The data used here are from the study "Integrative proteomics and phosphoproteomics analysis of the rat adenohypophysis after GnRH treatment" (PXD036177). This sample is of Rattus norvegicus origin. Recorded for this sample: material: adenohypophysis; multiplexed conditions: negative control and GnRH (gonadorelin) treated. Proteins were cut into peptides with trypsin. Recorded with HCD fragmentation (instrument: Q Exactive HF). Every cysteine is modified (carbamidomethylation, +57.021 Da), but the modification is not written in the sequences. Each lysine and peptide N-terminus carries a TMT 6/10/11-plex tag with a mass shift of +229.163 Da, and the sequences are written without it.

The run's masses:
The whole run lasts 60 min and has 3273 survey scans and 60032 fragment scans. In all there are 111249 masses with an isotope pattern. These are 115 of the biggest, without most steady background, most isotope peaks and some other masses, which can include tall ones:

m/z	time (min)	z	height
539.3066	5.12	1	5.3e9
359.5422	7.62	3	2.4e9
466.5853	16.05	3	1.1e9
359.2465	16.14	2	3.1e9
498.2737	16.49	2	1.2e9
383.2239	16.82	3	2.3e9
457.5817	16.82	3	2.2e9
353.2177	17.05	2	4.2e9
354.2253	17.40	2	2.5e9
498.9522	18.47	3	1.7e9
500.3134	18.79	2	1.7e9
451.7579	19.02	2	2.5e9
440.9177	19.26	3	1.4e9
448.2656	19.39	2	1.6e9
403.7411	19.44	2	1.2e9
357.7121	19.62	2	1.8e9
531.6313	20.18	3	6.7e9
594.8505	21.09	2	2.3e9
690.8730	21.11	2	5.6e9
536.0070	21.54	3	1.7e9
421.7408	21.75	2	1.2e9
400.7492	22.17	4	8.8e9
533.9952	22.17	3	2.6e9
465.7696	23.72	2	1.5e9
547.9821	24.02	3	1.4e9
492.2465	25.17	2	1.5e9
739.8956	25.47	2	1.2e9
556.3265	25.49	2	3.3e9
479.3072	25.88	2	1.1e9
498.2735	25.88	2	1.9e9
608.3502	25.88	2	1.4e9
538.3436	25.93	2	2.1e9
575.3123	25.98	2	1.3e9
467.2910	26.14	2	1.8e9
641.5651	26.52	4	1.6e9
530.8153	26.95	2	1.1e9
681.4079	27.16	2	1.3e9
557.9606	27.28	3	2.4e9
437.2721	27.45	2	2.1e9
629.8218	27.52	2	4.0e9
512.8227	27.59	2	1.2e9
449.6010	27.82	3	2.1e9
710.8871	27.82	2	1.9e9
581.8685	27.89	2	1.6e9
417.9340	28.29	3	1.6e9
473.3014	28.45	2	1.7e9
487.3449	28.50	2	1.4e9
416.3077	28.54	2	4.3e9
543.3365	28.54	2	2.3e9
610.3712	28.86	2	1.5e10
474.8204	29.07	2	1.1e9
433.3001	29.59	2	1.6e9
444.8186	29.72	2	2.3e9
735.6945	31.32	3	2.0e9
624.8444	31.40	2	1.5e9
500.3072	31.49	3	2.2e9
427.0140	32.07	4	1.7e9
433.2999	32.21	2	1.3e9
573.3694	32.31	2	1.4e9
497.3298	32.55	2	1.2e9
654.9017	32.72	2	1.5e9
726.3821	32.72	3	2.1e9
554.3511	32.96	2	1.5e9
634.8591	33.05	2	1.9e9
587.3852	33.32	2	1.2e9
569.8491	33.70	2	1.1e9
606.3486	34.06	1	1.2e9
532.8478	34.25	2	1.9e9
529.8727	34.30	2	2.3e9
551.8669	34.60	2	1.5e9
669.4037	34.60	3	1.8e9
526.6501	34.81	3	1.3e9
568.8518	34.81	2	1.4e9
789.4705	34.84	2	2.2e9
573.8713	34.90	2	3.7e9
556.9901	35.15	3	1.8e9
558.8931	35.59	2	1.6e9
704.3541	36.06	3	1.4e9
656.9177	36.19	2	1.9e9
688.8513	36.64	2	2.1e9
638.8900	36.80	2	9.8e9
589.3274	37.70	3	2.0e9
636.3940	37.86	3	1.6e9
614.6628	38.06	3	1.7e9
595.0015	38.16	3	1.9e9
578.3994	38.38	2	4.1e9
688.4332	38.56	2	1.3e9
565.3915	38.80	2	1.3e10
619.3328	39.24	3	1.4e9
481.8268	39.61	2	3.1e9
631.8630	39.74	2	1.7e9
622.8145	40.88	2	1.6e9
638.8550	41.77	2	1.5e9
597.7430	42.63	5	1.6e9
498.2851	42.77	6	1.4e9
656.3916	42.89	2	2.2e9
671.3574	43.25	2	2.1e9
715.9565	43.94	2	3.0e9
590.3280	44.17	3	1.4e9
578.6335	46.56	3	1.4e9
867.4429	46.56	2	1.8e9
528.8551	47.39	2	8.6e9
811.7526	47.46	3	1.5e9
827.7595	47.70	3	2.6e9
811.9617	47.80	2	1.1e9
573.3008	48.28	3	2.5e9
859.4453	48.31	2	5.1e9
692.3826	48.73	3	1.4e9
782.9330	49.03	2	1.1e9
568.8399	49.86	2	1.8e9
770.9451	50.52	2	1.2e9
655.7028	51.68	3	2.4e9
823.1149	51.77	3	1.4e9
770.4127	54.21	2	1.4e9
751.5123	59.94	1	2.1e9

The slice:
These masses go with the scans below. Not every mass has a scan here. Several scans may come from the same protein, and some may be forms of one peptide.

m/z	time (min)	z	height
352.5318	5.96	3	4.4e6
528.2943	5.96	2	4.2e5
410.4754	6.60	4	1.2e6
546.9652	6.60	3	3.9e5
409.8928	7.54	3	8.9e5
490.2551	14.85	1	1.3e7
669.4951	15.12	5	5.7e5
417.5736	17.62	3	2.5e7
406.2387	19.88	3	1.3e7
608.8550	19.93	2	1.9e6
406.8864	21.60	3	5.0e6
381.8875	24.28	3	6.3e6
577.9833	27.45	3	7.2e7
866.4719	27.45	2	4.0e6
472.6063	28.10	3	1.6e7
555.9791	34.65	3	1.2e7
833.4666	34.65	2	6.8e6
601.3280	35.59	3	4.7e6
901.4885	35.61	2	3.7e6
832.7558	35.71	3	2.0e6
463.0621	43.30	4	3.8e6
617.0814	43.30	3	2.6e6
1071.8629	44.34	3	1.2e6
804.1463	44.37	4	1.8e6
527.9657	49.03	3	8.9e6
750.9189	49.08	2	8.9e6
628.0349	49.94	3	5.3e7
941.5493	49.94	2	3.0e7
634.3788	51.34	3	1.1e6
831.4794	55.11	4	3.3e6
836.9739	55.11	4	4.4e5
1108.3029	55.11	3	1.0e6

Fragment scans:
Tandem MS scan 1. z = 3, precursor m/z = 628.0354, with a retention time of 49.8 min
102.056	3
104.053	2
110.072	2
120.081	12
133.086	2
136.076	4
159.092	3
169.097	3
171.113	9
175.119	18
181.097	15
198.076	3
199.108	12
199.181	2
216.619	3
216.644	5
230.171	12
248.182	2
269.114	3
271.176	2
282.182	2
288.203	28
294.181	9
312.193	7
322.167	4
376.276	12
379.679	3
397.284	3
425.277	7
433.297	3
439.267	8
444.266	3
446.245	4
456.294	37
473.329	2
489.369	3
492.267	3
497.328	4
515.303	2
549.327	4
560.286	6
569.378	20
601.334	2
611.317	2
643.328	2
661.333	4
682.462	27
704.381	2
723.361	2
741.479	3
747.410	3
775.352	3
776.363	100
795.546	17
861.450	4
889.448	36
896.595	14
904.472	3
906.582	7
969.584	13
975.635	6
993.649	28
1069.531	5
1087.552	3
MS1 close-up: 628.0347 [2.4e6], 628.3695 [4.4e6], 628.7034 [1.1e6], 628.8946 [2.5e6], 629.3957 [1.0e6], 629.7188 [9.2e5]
Marked peaks: y1 +R = 175.119, y2 +I = 288.203, y4 +PA = 456.294, y5 +I = 569.378, y6 +L = 682.462, y7 +L = 795.546, y8 +T = 896.595, y9 +P = 993.649, y9^2+ = 497.328, b2 +SE = 446.245, b3 +N = 560.286, b4 +T = 661.333, b5 +D = 776.363, b6 +I = 889.448, b8 +PT = 1087.552, y2-NH3 = 271.176, y4-NH3 = 439.267, y9-H2O = 975.635, b4-H2O = 643.328, b8-H2O = 1069.531, a6 = 861.450, internal PA = 169.097, internal PT-CO = 171.113, internal PT-H2O = 181.097, internal PT = 199.108, internal IPA = 282.182, internal IPT-H2O = 294.181, internal IPT = 312.193, internal IPTL = 425.277, E immonium = 102.056, tag ion = 230.171
Candidate sequences:
- SENTDIPTLLIPAIR 99%
Source protein: Heparan sulfate proteoglycan 2 (Hspg2, F1LTJ5)

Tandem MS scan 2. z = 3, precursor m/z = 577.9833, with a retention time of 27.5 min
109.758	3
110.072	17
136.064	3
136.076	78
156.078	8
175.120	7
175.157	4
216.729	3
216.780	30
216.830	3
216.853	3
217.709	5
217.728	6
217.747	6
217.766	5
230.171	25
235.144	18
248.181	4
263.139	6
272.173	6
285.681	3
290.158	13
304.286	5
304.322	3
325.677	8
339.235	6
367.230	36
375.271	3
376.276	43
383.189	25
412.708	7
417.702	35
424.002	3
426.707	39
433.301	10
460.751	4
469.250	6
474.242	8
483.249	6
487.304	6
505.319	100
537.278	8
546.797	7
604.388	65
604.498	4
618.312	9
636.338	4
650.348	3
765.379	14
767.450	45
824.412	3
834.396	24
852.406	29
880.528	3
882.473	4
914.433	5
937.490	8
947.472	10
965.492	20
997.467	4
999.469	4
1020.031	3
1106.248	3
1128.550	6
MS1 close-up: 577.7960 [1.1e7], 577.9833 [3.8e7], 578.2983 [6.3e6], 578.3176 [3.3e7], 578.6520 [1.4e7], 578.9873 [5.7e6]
Marked peaks: y1 +K = 376.276, y2 +E = 505.319, y3 +V = 604.388, y4 +Y = 767.450, y5 +L = 880.528, b1 +H = 367.230, b3^2+ +PD = 290.158, b4 +A = 650.348, b4^2+ = 325.677, b5 +D = 765.379, b5^2+ = 383.189, b6 +S = 852.406, b6^2+ = 426.707, b7 +L = 965.492, b7^2+ = 483.249, b8 +Y = 1128.550, y2-H2O = 487.304, b6-H2O = 834.396, b6-H2O^2+ = 417.702, b7-H2O = 947.472, b7-H2O^2+ = 474.242, a1 = 339.235, a6 = 824.412, a7 = 937.490, internal YV-CO = 235.144, internal YV = 263.139, H immonium = 110.072, Y immonium = 136.076, tag ion = 230.171
Candidate sequences:
- HPDADSLYVEK 99%
Source protein: Tyrosine--tRNA ligase, cytoplasmic (Yars1, Q4KM49)

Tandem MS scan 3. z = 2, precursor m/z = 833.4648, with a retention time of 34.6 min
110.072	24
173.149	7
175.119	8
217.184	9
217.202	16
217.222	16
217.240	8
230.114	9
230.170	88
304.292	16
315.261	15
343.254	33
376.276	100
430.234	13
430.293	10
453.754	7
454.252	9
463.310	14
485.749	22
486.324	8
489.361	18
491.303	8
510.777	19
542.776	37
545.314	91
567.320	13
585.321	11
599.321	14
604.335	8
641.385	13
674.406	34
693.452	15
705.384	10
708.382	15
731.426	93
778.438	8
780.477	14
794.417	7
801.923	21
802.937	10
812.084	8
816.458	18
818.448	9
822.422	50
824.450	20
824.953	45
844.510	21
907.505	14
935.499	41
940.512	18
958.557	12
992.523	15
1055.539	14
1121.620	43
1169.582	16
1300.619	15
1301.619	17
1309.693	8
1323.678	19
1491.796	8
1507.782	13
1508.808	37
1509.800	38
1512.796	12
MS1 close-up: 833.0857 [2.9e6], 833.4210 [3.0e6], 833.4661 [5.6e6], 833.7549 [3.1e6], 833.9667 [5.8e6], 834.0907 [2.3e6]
Marked peaks: y1 +K = 376.276, y2 +S = 463.310, y4 +PN = 674.406, y5 +G = 731.426, y6 +I = 844.510, y7 +N = 958.557, y8 +Y = 1121.620, y10 +SD = 1323.678, b1 +L = 343.254, b2 +S = 430.293, b3 +D = 545.314, b4 +Y = 708.382, b5 +N = 822.422, b6 +I = 935.499, b7 +G = 992.523, a1 = 315.261, a6 = 907.505, precursor-NH3^2+ = 824.953, tag ion = 230.170
Candidate sequences:
- LSDYNIGPNSK 99%
Source protein: Ubiquitin-like protein 4A (Ubl4a, B2GV38)

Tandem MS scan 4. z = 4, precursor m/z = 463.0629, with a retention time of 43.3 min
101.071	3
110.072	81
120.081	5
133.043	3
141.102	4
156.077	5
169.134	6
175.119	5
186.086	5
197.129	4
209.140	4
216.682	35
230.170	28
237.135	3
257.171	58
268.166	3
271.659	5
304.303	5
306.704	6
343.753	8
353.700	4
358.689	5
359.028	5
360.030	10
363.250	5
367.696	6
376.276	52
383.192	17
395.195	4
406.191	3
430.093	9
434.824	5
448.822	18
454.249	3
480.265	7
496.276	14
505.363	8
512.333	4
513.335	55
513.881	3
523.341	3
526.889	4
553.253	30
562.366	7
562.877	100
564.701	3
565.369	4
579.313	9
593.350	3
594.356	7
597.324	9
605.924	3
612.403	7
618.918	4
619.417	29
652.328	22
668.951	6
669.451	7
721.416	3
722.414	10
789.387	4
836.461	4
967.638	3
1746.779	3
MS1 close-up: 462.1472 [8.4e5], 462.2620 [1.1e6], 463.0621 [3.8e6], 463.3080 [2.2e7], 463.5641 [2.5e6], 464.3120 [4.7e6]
Marked peaks: y1 +K = 376.276, y2 +H = 513.335, y2^2+ = 257.171, y3 +V = 612.403, y3^2+ = 306.704, y4^2+ +L = 363.250, b2^2+ +VK = 343.753, b4^2+ +PI = 448.822, b5^2+ +I = 505.363, b6^2+ +D = 562.877, b7^2+ +L = 619.417, b8^2+ +V = 668.951, internal VH-CO = 209.140, internal VH = 237.135, H immonium = 110.072, tag ion = 230.170, b8^2+ iso1 = 669.451
Candidate sequences:
- VKPIIDLVHK 99%
Source protein: Nucleoporin NUP188 (Nup188, F1LRC6)

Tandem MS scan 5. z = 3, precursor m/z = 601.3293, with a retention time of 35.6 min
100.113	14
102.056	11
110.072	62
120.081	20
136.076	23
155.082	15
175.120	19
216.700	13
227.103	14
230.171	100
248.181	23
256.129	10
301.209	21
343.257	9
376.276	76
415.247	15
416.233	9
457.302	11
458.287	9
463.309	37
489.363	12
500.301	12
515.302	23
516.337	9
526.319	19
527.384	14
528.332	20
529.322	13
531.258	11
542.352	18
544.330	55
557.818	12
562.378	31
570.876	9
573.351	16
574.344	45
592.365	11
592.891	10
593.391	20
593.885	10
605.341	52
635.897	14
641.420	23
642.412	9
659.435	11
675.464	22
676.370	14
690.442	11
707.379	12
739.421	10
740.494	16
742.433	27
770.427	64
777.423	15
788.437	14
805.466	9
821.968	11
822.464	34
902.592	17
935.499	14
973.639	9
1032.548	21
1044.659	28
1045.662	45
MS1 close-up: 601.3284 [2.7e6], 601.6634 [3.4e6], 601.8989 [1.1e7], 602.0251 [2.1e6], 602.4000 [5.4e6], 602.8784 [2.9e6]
Marked peaks: y1 +R = 175.120, y5 = 605.341, y6 +A = 676.370, y7 +T = 777.423, y9 +GT = 935.499, y10 +P = 1032.548, b3 +GLG = 457.302, b4 +S = 544.330, b6 +PE = 770.427, b4-H2O = 526.319, a4 = 516.337, a6 = 742.433, internal PGT = 256.129, E immonium = 102.056, Y immonium = 136.076, tag ion = 230.171
Candidate sequences:
- GLGSPEPGTTAPYLGR 99%
Source protein: Palmitoyltransferase ZDHHC5 (Zdhhc5, Q2THW7)

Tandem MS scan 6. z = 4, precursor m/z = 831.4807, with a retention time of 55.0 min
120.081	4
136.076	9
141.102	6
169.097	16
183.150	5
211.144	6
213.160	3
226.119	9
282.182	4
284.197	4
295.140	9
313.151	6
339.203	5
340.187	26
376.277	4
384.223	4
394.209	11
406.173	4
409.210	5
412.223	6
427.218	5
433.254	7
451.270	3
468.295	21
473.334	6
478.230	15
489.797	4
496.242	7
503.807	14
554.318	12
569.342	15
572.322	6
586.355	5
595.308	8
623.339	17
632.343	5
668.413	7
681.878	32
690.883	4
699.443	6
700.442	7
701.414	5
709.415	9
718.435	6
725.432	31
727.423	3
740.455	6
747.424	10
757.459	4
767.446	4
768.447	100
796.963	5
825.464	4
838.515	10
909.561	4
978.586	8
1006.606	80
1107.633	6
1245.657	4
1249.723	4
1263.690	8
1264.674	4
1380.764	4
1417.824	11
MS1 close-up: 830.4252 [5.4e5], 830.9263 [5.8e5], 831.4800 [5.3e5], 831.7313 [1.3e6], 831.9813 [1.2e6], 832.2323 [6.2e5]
Marked peaks: y4 = 468.295, y5 +T = 569.342, y6 +V = 668.413, y7 +G = 725.432, y8 +L = 838.515, y9 +A = 909.561, y10 +P = 1006.606, y10^2+ = 503.807, y13 +GSV = 1249.723, y15 +PA = 1417.824, y15^2+ = 709.415, b4 = 572.322, b6 +PV = 768.447, b8 +PL = 978.586, b9 +E = 1107.633, b12 +SSV = 1380.764, y4-NH3 = 451.270, b4-H2O = 554.318, b11-H2O = 1263.690, a6 = 740.455, internal PA-CO = 141.102, internal PA = 169.097, internal PL-CO = 183.150, internal PL = 211.144, internal VL = 213.160, internal PAG = 226.119, internal PAL = 282.182, internal LVA = 284.197, internal PAGS = 313.151, internal PALG = 339.203, internal PLE = 340.187, internal PAGSV = 412.223, internal PLES = 427.218, internal PVPLES = 623.339
Candidate sequences:
- VEGGPVPLESSVLVAIEPAGSVPALGVTPPVR 90%
Source protein: Heparan sulfate proteoglycan 2 (Hspg2, F1LTJ5)

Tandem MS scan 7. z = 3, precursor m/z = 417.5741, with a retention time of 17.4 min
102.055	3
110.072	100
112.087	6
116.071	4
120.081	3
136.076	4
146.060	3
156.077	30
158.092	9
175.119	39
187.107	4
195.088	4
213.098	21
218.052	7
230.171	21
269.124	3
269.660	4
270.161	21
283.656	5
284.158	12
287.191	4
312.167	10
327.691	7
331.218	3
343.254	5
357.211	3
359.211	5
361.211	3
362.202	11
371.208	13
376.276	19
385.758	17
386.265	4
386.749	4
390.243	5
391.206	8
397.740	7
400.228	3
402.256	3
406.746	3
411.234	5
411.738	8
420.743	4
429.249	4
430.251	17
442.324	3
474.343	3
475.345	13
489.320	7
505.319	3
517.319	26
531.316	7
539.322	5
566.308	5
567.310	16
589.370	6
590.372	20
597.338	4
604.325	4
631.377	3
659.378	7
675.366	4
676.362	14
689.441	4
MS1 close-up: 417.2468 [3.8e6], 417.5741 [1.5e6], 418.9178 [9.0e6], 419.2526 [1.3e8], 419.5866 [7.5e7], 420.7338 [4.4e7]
Marked peaks: y1 +H = 156.077, y2 +G = 213.098, y3 +V = 312.167, y4 +V = 411.234, y6 +SV = 597.338, b1 +T = 331.218, b3 +SV = 517.319, b4^2+ +H = 327.691, b5^2+ +S = 371.208, b6^2+ +V = 420.743, y2-H2O = 195.088, b5-H2O^2+ = 362.202, b6-H2O^2+ = 411.738, b9-H2O^2+ = 539.322, a3 = 489.320, internal SV = 187.107, H immonium = 110.072, tag ion = 230.171
Candidate sequences:
- TSVHSVVVGH 99%
Source protein: Heparan sulfate proteoglycan 2 (Hspg2, F1LTJ5)

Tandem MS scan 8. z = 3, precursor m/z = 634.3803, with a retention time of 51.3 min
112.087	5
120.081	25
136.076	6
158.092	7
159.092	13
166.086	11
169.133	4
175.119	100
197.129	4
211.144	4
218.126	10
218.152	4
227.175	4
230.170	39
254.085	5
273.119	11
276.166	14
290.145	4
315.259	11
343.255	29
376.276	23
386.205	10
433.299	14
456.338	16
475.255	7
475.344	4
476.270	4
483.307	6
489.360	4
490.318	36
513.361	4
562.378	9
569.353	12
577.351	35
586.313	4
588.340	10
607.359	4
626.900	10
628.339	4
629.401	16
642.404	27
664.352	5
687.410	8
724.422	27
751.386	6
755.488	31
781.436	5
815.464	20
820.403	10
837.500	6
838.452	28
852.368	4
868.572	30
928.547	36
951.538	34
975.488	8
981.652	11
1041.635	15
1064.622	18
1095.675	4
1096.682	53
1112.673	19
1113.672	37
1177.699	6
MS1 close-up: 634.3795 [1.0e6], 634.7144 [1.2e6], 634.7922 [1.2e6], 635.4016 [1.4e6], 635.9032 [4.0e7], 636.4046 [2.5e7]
Marked peaks: y1 +K = 376.276, y2 +G = 433.299, y3 +G = 490.318, y4 +S = 577.351, y5 +F = 724.422, y6 +L = 837.500, b3 +PLE = 569.353, b5 +PD = 781.436, b6 +G = 838.452, b7 +I = 951.538, b8 +L = 1064.622, b9 +L = 1177.699, F immonium = 120.081, tag ion = 230.170
Candidate sequences:
- PLEPDGILLFSGGK 98%
Source protein: Heparan sulfate proteoglycan 2 (Hspg2, F1LTJ5)

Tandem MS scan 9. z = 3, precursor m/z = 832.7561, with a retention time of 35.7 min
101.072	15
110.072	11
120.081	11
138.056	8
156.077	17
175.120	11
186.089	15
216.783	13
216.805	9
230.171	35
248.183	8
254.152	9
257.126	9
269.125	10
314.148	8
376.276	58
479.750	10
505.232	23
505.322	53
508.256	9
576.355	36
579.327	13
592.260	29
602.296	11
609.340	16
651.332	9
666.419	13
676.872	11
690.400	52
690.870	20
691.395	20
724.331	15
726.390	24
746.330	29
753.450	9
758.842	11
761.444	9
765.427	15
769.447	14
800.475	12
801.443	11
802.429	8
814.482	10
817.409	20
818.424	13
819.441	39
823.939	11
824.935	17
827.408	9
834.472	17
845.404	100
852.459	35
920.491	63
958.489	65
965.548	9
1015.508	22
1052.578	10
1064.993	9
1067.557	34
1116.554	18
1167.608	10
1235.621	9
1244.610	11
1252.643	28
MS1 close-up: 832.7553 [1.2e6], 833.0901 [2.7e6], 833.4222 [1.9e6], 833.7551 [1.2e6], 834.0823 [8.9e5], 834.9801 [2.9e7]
Marked peaks: y1 +K = 376.276, y2 +E = 505.322, y3 +A = 576.355, y4 +N = 690.400, y5 +E = 819.441, y6 +T = 920.491, y7 +F = 1067.557, y9 +GQ = 1252.643, b2 +CD = 505.232, b3 +S = 592.260, b5 +PG = 746.330, b6 +V = 845.404, b7 +L = 958.489, b8 +G = 1015.508, b9 +T = 1116.554, b10 +Q = 1244.610, y9-NH3 = 1235.621, a6 = 817.409, internal QG = 186.089, internal PGV = 254.152, internal QGQ = 314.148, Q immonium = 101.072, F immonium = 120.081, tag ion = 230.171
Candidate sequences:
- CDSPGVLGTQGQFTENAEK 99%
Source protein: Protein phosphatase 1, regulatory subunit 3F (Ppp1r3f, A0A8I6AHW4)

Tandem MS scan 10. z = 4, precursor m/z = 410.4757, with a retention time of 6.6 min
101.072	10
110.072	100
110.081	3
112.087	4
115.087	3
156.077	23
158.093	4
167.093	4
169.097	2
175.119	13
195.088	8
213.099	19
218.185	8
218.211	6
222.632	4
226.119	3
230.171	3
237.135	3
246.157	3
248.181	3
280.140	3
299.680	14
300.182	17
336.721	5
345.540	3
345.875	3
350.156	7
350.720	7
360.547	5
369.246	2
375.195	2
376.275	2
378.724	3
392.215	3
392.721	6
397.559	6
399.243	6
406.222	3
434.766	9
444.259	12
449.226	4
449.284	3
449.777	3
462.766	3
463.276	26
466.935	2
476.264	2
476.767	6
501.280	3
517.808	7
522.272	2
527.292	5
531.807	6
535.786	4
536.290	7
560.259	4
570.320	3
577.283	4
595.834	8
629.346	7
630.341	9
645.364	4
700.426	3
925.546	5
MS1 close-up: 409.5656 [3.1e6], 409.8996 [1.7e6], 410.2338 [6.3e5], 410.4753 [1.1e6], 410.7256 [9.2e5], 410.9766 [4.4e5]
Marked peaks: y1 +H = 156.077, y2 +G = 213.099, y3 +H = 350.156, y4 +V = 449.226, y5 +Q = 577.283, b5 = 700.426, b5^2+ = 350.720, b6^2+ +P = 399.243, b7^2+ +A = 434.766, b8 +G = 925.546, b8^2+ = 463.276, b9^2+ +H = 531.807, b10^2+ +Q = 595.834, b10^3+ = 397.559, b11^2+ +V = 645.364, b12^3+ +H = 476.264, y2-H2O = 195.088, y5-NH3 = 560.259, b4-NH3 = 570.320, precursor-NH3^4+ = 406.222, internal PA = 169.097, internal PAG = 226.119, internal VH = 237.135, Q immonium = 101.072, H immonium = 110.072, R-NH3 immonium = 112.087, tag ion = 230.171
Candidate sequences:
- RGGSLPAGHQVHGH 99%
Source protein: Heparan sulfate proteoglycan 2 (Hspg2, F1LTJ5)

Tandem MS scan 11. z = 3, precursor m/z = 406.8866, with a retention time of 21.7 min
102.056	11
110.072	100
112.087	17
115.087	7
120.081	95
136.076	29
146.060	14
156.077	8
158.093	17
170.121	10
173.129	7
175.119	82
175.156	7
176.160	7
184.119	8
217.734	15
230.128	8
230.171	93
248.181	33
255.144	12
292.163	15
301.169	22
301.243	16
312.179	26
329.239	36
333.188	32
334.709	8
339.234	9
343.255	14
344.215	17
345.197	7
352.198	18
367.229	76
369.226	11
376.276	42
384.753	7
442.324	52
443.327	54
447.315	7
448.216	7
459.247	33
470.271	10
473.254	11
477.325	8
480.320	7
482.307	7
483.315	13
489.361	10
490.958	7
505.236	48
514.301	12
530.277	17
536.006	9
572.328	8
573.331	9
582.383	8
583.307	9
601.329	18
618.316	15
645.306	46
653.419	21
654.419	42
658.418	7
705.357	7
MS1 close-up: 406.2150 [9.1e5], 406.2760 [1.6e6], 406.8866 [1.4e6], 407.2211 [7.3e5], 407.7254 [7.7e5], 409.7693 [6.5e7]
Marked peaks: y1 +R = 175.119, y3 +AS = 333.188, y4 +D = 448.216, y5 +G = 505.236, y6 +I = 618.316, y7 +S = 705.357, b1 +H = 367.229, b1^2+ = 184.119, b2 +F = 514.301, b3 +S = 601.329, b3^2+ = 301.169, y1-NH3 = 158.093, b3-H2O^2+ = 292.163, a1 = 339.234, a3 = 573.331, H immonium = 110.072, R-NH3 immonium = 112.087, F immonium = 120.081, tag ion = 230.171
Candidate sequences:
- HFSIGDASR 99%
Source protein: Ubiquitin-like protein 4A (Ubl4a, B2GV38)
Another precursor seems to contribute: NEGDLFHR (3+), giving y2 = 312.179, y3 = 459.247, b2 = 473.254, b3 = 530.277, y4 = 572.328, b4 = 645.306

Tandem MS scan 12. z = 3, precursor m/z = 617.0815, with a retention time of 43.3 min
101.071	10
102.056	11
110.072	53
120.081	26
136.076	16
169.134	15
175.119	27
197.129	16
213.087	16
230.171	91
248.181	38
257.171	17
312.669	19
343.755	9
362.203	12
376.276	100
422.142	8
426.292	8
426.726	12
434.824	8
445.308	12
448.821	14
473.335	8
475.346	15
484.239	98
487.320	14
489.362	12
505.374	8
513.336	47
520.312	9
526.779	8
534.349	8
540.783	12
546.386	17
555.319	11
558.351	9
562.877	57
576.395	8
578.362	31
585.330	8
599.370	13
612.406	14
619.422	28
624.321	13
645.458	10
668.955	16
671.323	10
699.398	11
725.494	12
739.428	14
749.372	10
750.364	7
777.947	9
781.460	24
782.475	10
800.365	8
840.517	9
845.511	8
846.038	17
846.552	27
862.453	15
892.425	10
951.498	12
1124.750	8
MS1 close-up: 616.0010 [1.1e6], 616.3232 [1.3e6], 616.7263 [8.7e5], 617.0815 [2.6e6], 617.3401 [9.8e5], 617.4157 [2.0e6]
Same neutral mass as scan 4, at another charge and at about the same time. Recurring here: scan 4's b4^2+, b6^2+, b7^2+, b8^2+, y1, y2, y2^2+ and y3.
Marked peaks: y1 +K = 376.276, y2 +H = 513.336, y2^2+ = 257.171, y3 +V = 612.406, y4 +L = 725.494, y5 +D = 840.517, b2^2+ +VK = 343.755, b4^2+ +PI = 448.821, b6 +ID = 1124.750, b6^2+ = 562.877, b7^2+ +L = 619.422, b8^2+ +V = 668.955, H immonium = 110.072, tag ion = 230.171
Candidate sequences:
- VKPIIDLVHK 99%
Source protein: Nucleoporin NUP188 (Nup188, F1LRC6)

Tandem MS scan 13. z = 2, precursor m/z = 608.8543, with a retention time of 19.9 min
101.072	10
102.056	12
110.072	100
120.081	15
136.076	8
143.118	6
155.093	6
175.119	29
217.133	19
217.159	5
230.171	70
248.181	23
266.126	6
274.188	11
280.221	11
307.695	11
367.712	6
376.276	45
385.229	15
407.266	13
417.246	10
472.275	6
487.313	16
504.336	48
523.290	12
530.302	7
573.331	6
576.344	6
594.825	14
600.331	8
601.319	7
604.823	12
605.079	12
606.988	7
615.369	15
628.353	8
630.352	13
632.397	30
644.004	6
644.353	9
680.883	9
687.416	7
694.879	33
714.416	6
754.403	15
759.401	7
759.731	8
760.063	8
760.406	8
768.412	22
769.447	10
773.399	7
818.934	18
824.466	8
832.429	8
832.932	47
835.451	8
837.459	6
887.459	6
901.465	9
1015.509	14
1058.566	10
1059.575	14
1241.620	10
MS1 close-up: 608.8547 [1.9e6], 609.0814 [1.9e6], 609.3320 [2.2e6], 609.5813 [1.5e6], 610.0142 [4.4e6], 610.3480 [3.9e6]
Marked peaks: y1 +R = 175.119, y6 = 687.416, y7 +H = 824.466, b4 = 714.416, Q immonium = 101.072, H immonium = 110.072, Y immonium = 136.076, tag ion = 230.171
Candidate sequences:
- YHLAVTQR 98%
Source protein: Amine oxidase (Q7TP38)

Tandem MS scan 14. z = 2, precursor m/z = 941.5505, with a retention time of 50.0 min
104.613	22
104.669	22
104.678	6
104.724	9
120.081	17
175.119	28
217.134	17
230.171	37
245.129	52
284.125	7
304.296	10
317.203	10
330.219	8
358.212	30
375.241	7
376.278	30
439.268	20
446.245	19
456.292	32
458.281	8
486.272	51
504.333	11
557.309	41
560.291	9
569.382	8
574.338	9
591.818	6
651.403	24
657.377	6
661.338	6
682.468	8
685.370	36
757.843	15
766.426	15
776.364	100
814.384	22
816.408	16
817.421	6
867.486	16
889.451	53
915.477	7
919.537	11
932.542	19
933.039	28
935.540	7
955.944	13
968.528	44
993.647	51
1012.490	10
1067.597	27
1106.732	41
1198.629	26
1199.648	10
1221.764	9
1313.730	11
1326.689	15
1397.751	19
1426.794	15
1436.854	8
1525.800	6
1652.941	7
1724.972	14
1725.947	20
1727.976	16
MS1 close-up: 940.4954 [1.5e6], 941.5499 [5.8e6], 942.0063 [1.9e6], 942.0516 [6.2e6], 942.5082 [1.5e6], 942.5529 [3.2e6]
The same neutral mass as scan 1, in a different charge state and at about the same time. The peaks in common include scan 1's b4, b5, b6, y1, y4, y5, y6 and y9.
Marked peaks: y1 +R = 175.119, y4 +PAI = 456.292, y5 +I = 569.382, y6 +L = 682.468, y9 +PTL = 993.647, y10 +I = 1106.732, y11 +D = 1221.764, y13 +NT = 1436.854, b1 +S = 317.203, b2 +E = 446.245, b3 +N = 560.291, b4 +T = 661.338, b5 +D = 776.364, b6 +I = 889.451, b10 = 1313.730, b11 +I = 1426.794, y4-NH3 = 439.268, precursor-H2O^2+ = 932.542, precursor-NH3^2+ = 933.039, tag ion = 230.171
Candidate sequences:
- SENTDIPTLLIPAIR 99%
Source protein: Heparan sulfate proteoglycan 2 (Hspg2, F1LTJ5)

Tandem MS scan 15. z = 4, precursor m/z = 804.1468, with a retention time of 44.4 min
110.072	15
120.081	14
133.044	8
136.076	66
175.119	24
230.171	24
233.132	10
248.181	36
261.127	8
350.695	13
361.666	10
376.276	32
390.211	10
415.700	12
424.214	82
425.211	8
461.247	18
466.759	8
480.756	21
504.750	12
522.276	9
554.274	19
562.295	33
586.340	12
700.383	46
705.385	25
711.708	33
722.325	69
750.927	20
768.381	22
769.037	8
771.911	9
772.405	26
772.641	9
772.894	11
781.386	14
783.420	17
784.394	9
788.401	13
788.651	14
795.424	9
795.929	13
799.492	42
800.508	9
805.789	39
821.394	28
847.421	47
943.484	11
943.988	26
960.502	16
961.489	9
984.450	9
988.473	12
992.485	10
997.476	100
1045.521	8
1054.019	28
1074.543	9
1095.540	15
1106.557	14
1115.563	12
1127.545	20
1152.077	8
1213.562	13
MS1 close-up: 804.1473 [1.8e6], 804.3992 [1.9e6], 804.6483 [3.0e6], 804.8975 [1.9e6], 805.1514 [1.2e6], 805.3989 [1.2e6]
Marked peaks: y1 +R = 175.119, y3 +TN = 390.211, y4 +A = 461.247, y5 +T = 562.295, y6 +C = 722.325, y6^2+ = 361.666, y7 +V = 821.394, y8 +Y = 984.450, y11 +AGT = 1213.562, y18^2+ = 997.476, y19^2+ +L = 1054.019, b3 +LEN = 586.340, b4 +N = 700.383, b5 +M(ox) = 847.421, b6 +L = 960.502, b14^2+ = 943.484, b18^2+ = 1115.563, y18-H2O^2+ = 988.473, b5-CH4SO = 783.420, b15-NH3^2+ = 992.485, b18-H2O^2+ = 1106.557, internal M(ox)L-CO = 233.132, internal M(ox)L = 261.127, C(cam) immonium = 133.044, Y immonium = 136.076, tag ion = 230.171
Candidate sequences:
- LENNM(ox)LM(ox)LPSVRPEDAGTYVCTATNR 99%
Source protein: Heparan sulfate proteoglycan 2 (Hspg2, F1LTJ5)

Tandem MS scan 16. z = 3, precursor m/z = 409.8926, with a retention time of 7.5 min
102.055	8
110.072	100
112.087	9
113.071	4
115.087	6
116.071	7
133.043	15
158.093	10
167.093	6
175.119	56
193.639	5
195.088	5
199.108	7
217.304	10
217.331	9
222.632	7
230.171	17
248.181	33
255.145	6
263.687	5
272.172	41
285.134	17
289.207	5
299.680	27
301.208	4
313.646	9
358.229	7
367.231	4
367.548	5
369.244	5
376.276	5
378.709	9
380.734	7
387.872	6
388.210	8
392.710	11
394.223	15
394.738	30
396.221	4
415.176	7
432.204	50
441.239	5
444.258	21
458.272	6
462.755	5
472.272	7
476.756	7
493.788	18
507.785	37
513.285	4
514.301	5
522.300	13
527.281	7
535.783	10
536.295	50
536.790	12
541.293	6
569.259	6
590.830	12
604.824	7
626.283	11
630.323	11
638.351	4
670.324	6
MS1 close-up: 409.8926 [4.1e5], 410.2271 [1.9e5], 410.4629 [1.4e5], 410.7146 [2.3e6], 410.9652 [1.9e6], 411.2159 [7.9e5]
Marked peaks: y1 +R = 175.119, y4 +PAT = 444.258, y4^2+ = 222.632, y6 +GQ(deam) = 630.323, b1^2+ +R = 193.639, b3^2+ +PD = 299.680, b5^2+ +GQ(deam) = 392.710, b6^2+ +P = 441.239, b7^2+ +A = 476.756, b8^2+ +T = 527.281, y1-NH3 = 158.093, b4-NH3 = 638.351, R-NH3 immonium = 112.087, tag ion = 230.171
Candidate sequences:
- RPDGQ(deam)PATR 95%
Source protein: Heparan sulfate proteoglycan 2 (Hspg2, F1LTJ5)

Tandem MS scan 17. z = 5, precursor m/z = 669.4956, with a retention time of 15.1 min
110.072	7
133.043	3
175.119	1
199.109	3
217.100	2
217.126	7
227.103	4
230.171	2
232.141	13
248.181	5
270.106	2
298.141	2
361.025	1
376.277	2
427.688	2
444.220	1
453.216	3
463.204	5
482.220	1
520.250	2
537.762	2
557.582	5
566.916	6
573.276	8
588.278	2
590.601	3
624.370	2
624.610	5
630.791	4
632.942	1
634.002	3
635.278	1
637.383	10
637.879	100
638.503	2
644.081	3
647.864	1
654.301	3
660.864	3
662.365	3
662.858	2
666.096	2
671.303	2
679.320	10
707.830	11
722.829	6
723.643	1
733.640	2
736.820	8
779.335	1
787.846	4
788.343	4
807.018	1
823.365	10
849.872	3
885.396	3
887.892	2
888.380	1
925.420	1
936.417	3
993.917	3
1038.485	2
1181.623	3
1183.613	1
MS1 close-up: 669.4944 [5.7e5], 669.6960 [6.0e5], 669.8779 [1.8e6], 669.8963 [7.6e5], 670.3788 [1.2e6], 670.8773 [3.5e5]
Marked peaks: y1 +R = 175.119, y2 +G = 232.141, y4 +PD = 444.220, y9^2+ = 537.762, y10^2+ +A = 573.276, y11^2+ +D = 630.791, y12^2+ +P = 679.320, y12^3+ = 453.216, y13^2+ +G = 707.830, y14^2+ +C = 787.846, y15^2+ +A = 823.365, y16^2+ +E = 887.892, y17^2+ +P = 936.417, y17^3+ = 624.610, y19^3+ +CH = 723.643, y21^3+ +LH = 807.018, b5^2+ = 427.688, b6^2+ +A = 463.204, b7 +L = 1038.485, b8^2+ +H = 588.278, b10^2+ +CH = 736.820, b12^2+ +PE = 849.872, b12^3+ = 566.916, b13^2+ +A = 885.396, b13^3+ = 590.601, b15^2+ +CG = 993.917, b17^3+ +PD = 733.640, y14-NH3^2+ = 779.335, precursor-NH3^5+ = 666.096, internal PE-CO = 199.109, internal PE = 227.103, internal PEA = 298.141, internal ALHC = 482.220, H immonium = 110.072, C(cam) immonium = 133.043, tag ion = 230.171, y14^2+ iso1 = 788.343
Candidate sequences:
- CEHSQ(-nh3)ALHCHPEACGPDATCVNRPDGR 70%
- something unlisted 30%
Source protein: Heparan sulfate proteoglycan 2 (Hspg2, F1LTJ5), if the peptide is right

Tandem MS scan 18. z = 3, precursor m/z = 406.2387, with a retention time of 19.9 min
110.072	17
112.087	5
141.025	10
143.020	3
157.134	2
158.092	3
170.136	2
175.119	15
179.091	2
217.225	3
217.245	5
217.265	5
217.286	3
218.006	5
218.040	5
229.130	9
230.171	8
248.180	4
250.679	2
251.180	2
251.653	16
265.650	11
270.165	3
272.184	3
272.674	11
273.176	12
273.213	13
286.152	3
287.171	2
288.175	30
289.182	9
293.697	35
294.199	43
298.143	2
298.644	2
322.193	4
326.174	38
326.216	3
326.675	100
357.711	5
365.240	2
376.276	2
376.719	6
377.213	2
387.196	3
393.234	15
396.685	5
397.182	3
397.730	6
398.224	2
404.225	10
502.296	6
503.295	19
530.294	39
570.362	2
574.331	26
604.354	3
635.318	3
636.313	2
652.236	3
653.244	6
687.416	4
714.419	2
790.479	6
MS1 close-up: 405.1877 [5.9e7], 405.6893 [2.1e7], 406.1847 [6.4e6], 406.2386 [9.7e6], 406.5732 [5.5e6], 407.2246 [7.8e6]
The same neutral mass as scan 13, at another charge and at about the same time. The peaks in common include scan 13's b4, y1 and y6.
Marked peaks: y1 +R = 175.119, y3 +TQ = 404.225, y4 +V = 503.295, y5 +A = 574.331, y6 +L = 687.416, b1 +Y = 393.234, b2 +H = 530.294, b2^2+ = 265.650, b3^2+ +L = 322.193, b4 +A = 714.419, b4^2+ = 357.711, y1-NH3 = 158.092, y2-NH3 = 286.152, y3-NH3 = 387.196, a1 = 365.240, a2 = 502.296, H immonium = 110.072, R-NH3 immonium = 112.087, tag ion = 230.171
Candidate sequences:
- YHLAVTQR 99%
Source protein: Amine oxidase (Q7TP38)

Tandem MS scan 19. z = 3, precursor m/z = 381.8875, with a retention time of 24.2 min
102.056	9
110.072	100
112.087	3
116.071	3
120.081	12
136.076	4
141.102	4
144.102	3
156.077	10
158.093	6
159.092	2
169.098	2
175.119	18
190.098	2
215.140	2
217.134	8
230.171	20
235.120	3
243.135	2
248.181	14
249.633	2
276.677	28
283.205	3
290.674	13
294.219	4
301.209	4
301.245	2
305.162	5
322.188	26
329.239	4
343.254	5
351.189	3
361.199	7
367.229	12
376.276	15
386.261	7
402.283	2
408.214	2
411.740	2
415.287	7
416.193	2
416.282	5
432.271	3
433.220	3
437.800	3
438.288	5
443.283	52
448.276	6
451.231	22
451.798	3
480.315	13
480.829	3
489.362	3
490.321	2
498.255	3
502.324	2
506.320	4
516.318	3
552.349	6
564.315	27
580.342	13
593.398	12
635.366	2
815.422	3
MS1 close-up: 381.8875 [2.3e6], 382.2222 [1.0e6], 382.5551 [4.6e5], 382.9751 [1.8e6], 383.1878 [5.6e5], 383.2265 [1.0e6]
Marked peaks: y1 +R = 175.119, y2 +F = 322.188, y3 +E = 451.231, y4 +L = 564.315, y5^2+ +H = 351.189, y7 +GG = 815.422, y7^2+ = 408.214, b1 +V = 329.239, b2 +G = 386.261, b3 +G = 443.283, b4 +H = 580.342, b4^2+ = 290.674, b6^2+ +LE = 411.740, y1-NH3 = 158.093, y2-NH3 = 305.162, y3-H2O = 433.220, a1 = 301.245, a3 = 415.287, a4 = 552.349, internal LE-CO = 215.140, internal LE = 243.135, E immonium = 102.056, H immonium = 110.072, R-NH3 immonium = 112.087, F immonium = 120.081, tag ion = 230.171
Candidate sequences:
- VGGHLEFR 99%
Source protein: Heparan sulfate proteoglycan 2 (Hspg2, F1LTJ5)

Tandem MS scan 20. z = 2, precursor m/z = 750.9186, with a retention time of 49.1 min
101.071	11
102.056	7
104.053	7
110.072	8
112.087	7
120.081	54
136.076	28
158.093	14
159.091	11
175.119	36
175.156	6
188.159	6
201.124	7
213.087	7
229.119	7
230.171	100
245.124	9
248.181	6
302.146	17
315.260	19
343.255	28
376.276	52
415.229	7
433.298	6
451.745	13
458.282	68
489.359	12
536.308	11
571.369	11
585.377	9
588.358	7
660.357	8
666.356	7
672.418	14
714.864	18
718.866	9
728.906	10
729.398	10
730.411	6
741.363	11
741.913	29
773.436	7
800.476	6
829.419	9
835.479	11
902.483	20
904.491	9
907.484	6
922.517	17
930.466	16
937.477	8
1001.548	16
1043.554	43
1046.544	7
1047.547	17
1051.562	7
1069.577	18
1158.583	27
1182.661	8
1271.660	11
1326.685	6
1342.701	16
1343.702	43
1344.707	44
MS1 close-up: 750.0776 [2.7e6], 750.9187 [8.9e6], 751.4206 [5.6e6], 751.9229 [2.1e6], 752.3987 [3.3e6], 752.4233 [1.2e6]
Marked peaks: y1 +R = 175.119, y6 = 666.356, y7 +Y = 829.419, y8 +T = 930.466, y9 +L = 1043.554, y10 +D = 1158.583, b1 +L = 343.255, b2 +D = 458.282, b3 +L = 571.369, b4 +T = 672.418, b5 +Y = 835.479, b6 +S = 922.517, b7 +F = 1069.577, b8 +L = 1182.661, y1-NH3 = 158.093, y2-NH3 = 245.124, y3-NH3 = 302.146, y4-NH3 = 415.229, b6-H2O = 904.491, b7-H2O = 1051.562, a1 = 315.260, precursor-H2O^2+ = 741.913, internal DL-CO = 201.124, internal DL = 229.119, R-NH3 immonium = 112.087, F immonium = 120.081, Y immonium = 136.076, tag ion = 230.171
Candidate sequences:
- LDLTYSFLGSR 99%
Source protein: Heparan sulfate proteoglycan 2 (Hspg2, F1LTJ5)

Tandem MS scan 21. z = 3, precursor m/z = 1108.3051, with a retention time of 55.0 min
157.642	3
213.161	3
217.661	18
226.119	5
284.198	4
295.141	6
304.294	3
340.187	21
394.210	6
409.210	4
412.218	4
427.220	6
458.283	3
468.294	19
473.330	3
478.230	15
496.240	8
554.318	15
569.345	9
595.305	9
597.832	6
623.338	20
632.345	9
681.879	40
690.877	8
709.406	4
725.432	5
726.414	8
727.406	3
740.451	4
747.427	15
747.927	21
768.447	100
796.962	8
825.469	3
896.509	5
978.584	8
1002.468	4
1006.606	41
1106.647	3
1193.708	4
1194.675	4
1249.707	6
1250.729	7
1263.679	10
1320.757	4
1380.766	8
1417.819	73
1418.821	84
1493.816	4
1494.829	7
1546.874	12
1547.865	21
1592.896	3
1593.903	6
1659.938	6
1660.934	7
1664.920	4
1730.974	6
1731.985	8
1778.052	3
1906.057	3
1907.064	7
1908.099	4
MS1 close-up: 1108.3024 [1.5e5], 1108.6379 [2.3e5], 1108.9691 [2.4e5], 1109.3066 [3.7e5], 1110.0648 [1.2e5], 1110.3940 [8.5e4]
Same neutral mass as scan 6, at another charge and at about the same time. Recurring here: that scan's b12, y4, y5, y7, y10, y13, y15 and y15^2+.
Marked peaks: y4 = 468.294, y5 +T = 569.345, y7 +GV = 725.432, y10 +PAL = 1006.606, y13 +GSV = 1249.707, y14 +A = 1320.757, y15 +P = 1417.819, y15^2+ = 709.406, y16 +E = 1546.874, y17 +I = 1659.938, y18 +A = 1730.974, b2 +VE = 458.283, b6 = 768.447, b8 +PL = 978.584, b10 +ES = 1194.675, b12 +SV = 1380.766, b13 +L = 1493.816, b14 +V = 1592.896, b17 +AIE = 1906.057, b4-H2O = 554.318, b11-H2O = 1263.679, a6 = 740.451, internal VL = 213.161, internal PAG = 226.119, internal LVA = 284.198, internal PLE = 340.187, internal PAGSV = 412.218, internal PLES = 427.220, internal PVPLES = 623.338, y15 iso1 = 1418.821, b13 iso1 = 1494.829, y16 iso1 = 1547.865, b14 iso1 = 1593.903, y17 iso1 = 1660.934, y18 iso1 = 1731.985, b17 iso1 = 1907.064
Candidate sequences:
- VEGGPVPLESSVLVAIEPAGSVPALGVTPPVR 99%
Source protein: Heparan sulfate proteoglycan 2 (Hspg2, F1LTJ5)

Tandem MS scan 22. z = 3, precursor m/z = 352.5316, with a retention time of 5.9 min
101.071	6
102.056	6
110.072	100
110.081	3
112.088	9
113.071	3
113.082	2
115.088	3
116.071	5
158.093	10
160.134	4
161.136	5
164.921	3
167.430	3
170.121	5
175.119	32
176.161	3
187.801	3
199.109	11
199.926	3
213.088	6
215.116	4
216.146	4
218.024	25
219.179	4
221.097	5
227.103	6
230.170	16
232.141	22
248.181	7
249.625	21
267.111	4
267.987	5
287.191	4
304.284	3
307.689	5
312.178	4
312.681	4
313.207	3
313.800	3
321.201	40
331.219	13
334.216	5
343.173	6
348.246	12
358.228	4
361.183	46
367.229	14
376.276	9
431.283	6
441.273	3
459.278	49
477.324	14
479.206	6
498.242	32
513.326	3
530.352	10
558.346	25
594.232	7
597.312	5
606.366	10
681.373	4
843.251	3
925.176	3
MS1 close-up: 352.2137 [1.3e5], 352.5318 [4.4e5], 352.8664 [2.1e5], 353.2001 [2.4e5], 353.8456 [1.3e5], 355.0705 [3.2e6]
Marked peaks: y1 +R = 175.119, y2 +G = 232.141, y3 +E = 361.183, y4 +H = 498.242, y4^2+ = 249.625, y5 +V = 597.312, b1 +T = 331.219, b2 +Q = 459.278, b3 +V = 558.346, y1-NH3 = 158.093, y2-NH3 = 215.116, y3-H2O = 343.173, a2 = 431.283, a3 = 530.352, internal HE = 267.111, Q immonium = 101.071, E immonium = 102.056, H immonium = 110.072, R-NH3 immonium = 112.088, tag ion = 230.170
Candidate sequences:
- TQVHEGR 99%
Source protein: Heparan sulfate proteoglycan 2 (Hspg2, F1LTJ5)

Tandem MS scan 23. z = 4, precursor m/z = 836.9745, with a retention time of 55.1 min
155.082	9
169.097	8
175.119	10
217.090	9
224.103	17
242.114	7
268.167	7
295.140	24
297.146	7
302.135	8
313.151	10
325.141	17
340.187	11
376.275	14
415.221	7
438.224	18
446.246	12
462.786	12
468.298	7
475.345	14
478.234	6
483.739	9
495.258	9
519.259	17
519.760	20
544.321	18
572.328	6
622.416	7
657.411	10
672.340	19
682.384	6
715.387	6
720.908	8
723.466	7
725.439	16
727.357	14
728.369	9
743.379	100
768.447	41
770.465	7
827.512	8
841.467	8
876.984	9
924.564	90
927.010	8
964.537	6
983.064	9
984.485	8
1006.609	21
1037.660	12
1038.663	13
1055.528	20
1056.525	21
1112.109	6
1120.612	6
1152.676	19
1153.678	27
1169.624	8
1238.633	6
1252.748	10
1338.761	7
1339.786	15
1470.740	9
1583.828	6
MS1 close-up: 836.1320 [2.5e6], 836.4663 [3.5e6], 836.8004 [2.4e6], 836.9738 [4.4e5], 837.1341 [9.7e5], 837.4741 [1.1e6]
Marked peaks: y1 +R = 175.119, y4 +PPV = 468.298, y7 +GVT = 725.439, y10 +PAL = 1006.609, y17^2+ = 841.467, y18^2+ +A = 876.984, y20^2+ +LV = 983.064, y27^2+ = 1338.761, b4 = 572.328, b6 +PV = 768.447
Candidate sequences:
- VEGGPVPLESSVLVAIEPAGSVPALGVTPPVR and a sodium ion in place of a proton (+21.982 Da), position not fixed by the fragments 40%
- something unlisted 60%
Source protein: Heparan sulfate proteoglycan 2 (Hspg2, F1LTJ5), if the peptide is right

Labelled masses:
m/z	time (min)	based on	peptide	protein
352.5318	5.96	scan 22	TQVHEGR	Hspg2
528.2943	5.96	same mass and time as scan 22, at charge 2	TQVHEGR	Hspg2
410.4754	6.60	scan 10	RGGSLPAGHQVHGH	Hspg2
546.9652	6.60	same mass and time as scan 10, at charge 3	RGGSLPAGHQVHGH	Hspg2
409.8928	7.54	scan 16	RPDGQ(deam)PATR	Hspg2
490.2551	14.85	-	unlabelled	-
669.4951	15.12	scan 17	CEHSQ(-nh3)ALHCHPEACGPDATCVNRPDGR (uncertain)	Hspg2, if the peptide is right
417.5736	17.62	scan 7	TSVHSVVVGH	Hspg2
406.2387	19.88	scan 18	YHLAVTQR	Amine oxidase (Q7TP38)
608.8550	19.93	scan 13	YHLAVTQR	Amine oxidase (Q7TP38)
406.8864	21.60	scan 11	HFSIGDASR	Ubl4a
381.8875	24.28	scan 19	VGGHLEFR	Hspg2
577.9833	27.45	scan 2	HPDADSLYVEK	Yars1
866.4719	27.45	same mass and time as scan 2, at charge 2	HPDADSLYVEK	Yars1
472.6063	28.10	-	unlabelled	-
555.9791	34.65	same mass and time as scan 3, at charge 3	LSDYNIGPNSK	Ubl4a
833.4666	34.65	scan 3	LSDYNIGPNSK	Ubl4a
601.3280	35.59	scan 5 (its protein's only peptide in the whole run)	GLGSPEPGTTAPYLGR	Zdhhc5 (rests on one peptide)
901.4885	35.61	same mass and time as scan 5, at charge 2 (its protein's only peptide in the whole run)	GLGSPEPGTTAPYLGR	Zdhhc5 (rests on one peptide)
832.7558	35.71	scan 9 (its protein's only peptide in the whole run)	CDSPGVLGTQGQFTENAEK	Ppp1r3f (rests on one peptide)
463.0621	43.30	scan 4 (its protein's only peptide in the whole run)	VKPIIDLVHK	Nup188 (rests on one peptide)
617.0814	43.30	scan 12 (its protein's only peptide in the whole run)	VKPIIDLVHK	Nup188 (rests on one peptide)
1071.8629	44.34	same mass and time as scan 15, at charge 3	LENNM(ox)LM(ox)LPSVRPEDAGTYVCTATNR	Hspg2
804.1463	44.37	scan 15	LENNM(ox)LM(ox)LPSVRPEDAGTYVCTATNR	Hspg2
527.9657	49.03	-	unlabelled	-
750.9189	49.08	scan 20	LDLTYSFLGSR	Hspg2
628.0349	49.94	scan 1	SENTDIPTLLIPAIR	Hspg2
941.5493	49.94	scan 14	SENTDIPTLLIPAIR	Hspg2
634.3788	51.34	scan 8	PLEPDGILLFSGGK	Hspg2
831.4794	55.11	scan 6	VEGGPVPLESSVLVAIEPAGSVPALGVTPPVR	Hspg2
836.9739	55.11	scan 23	VEGGPVPLESSVLVAIEPAGSVPALGVTPPVR + a sodium ion in place of a proton (+21.982 Da) (site open) (only a guess)	Hspg2, if the peptide is right
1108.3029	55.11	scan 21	VEGGPVPLESSVLVAIEPAGSVPALGVTPPVR	Hspg2

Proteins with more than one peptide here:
- Scans 1, 6, 7, 8, 10, 14, 15, 16, 19, 20, 21 and 22: 10 peptides of Heparan sulfate proteoglycan 2 (Hspg2, F1LTJ5). These scans cover residues 1082-1090, 1980-1986, 2017-2031, 2425-2456, 2876-2889, 3507-3516, 3633-3658, 3977-3990, 4003-4010 and 4105-4115 of its 4408 residues. Scans 17 and 23 may belong here too.
- Scans 3 and 11: 2 peptides of Ubiquitin-like protein 4A (Ubl4a, B2GV38). These scans cover residues 56-66 and 106-114 of its 157 residues.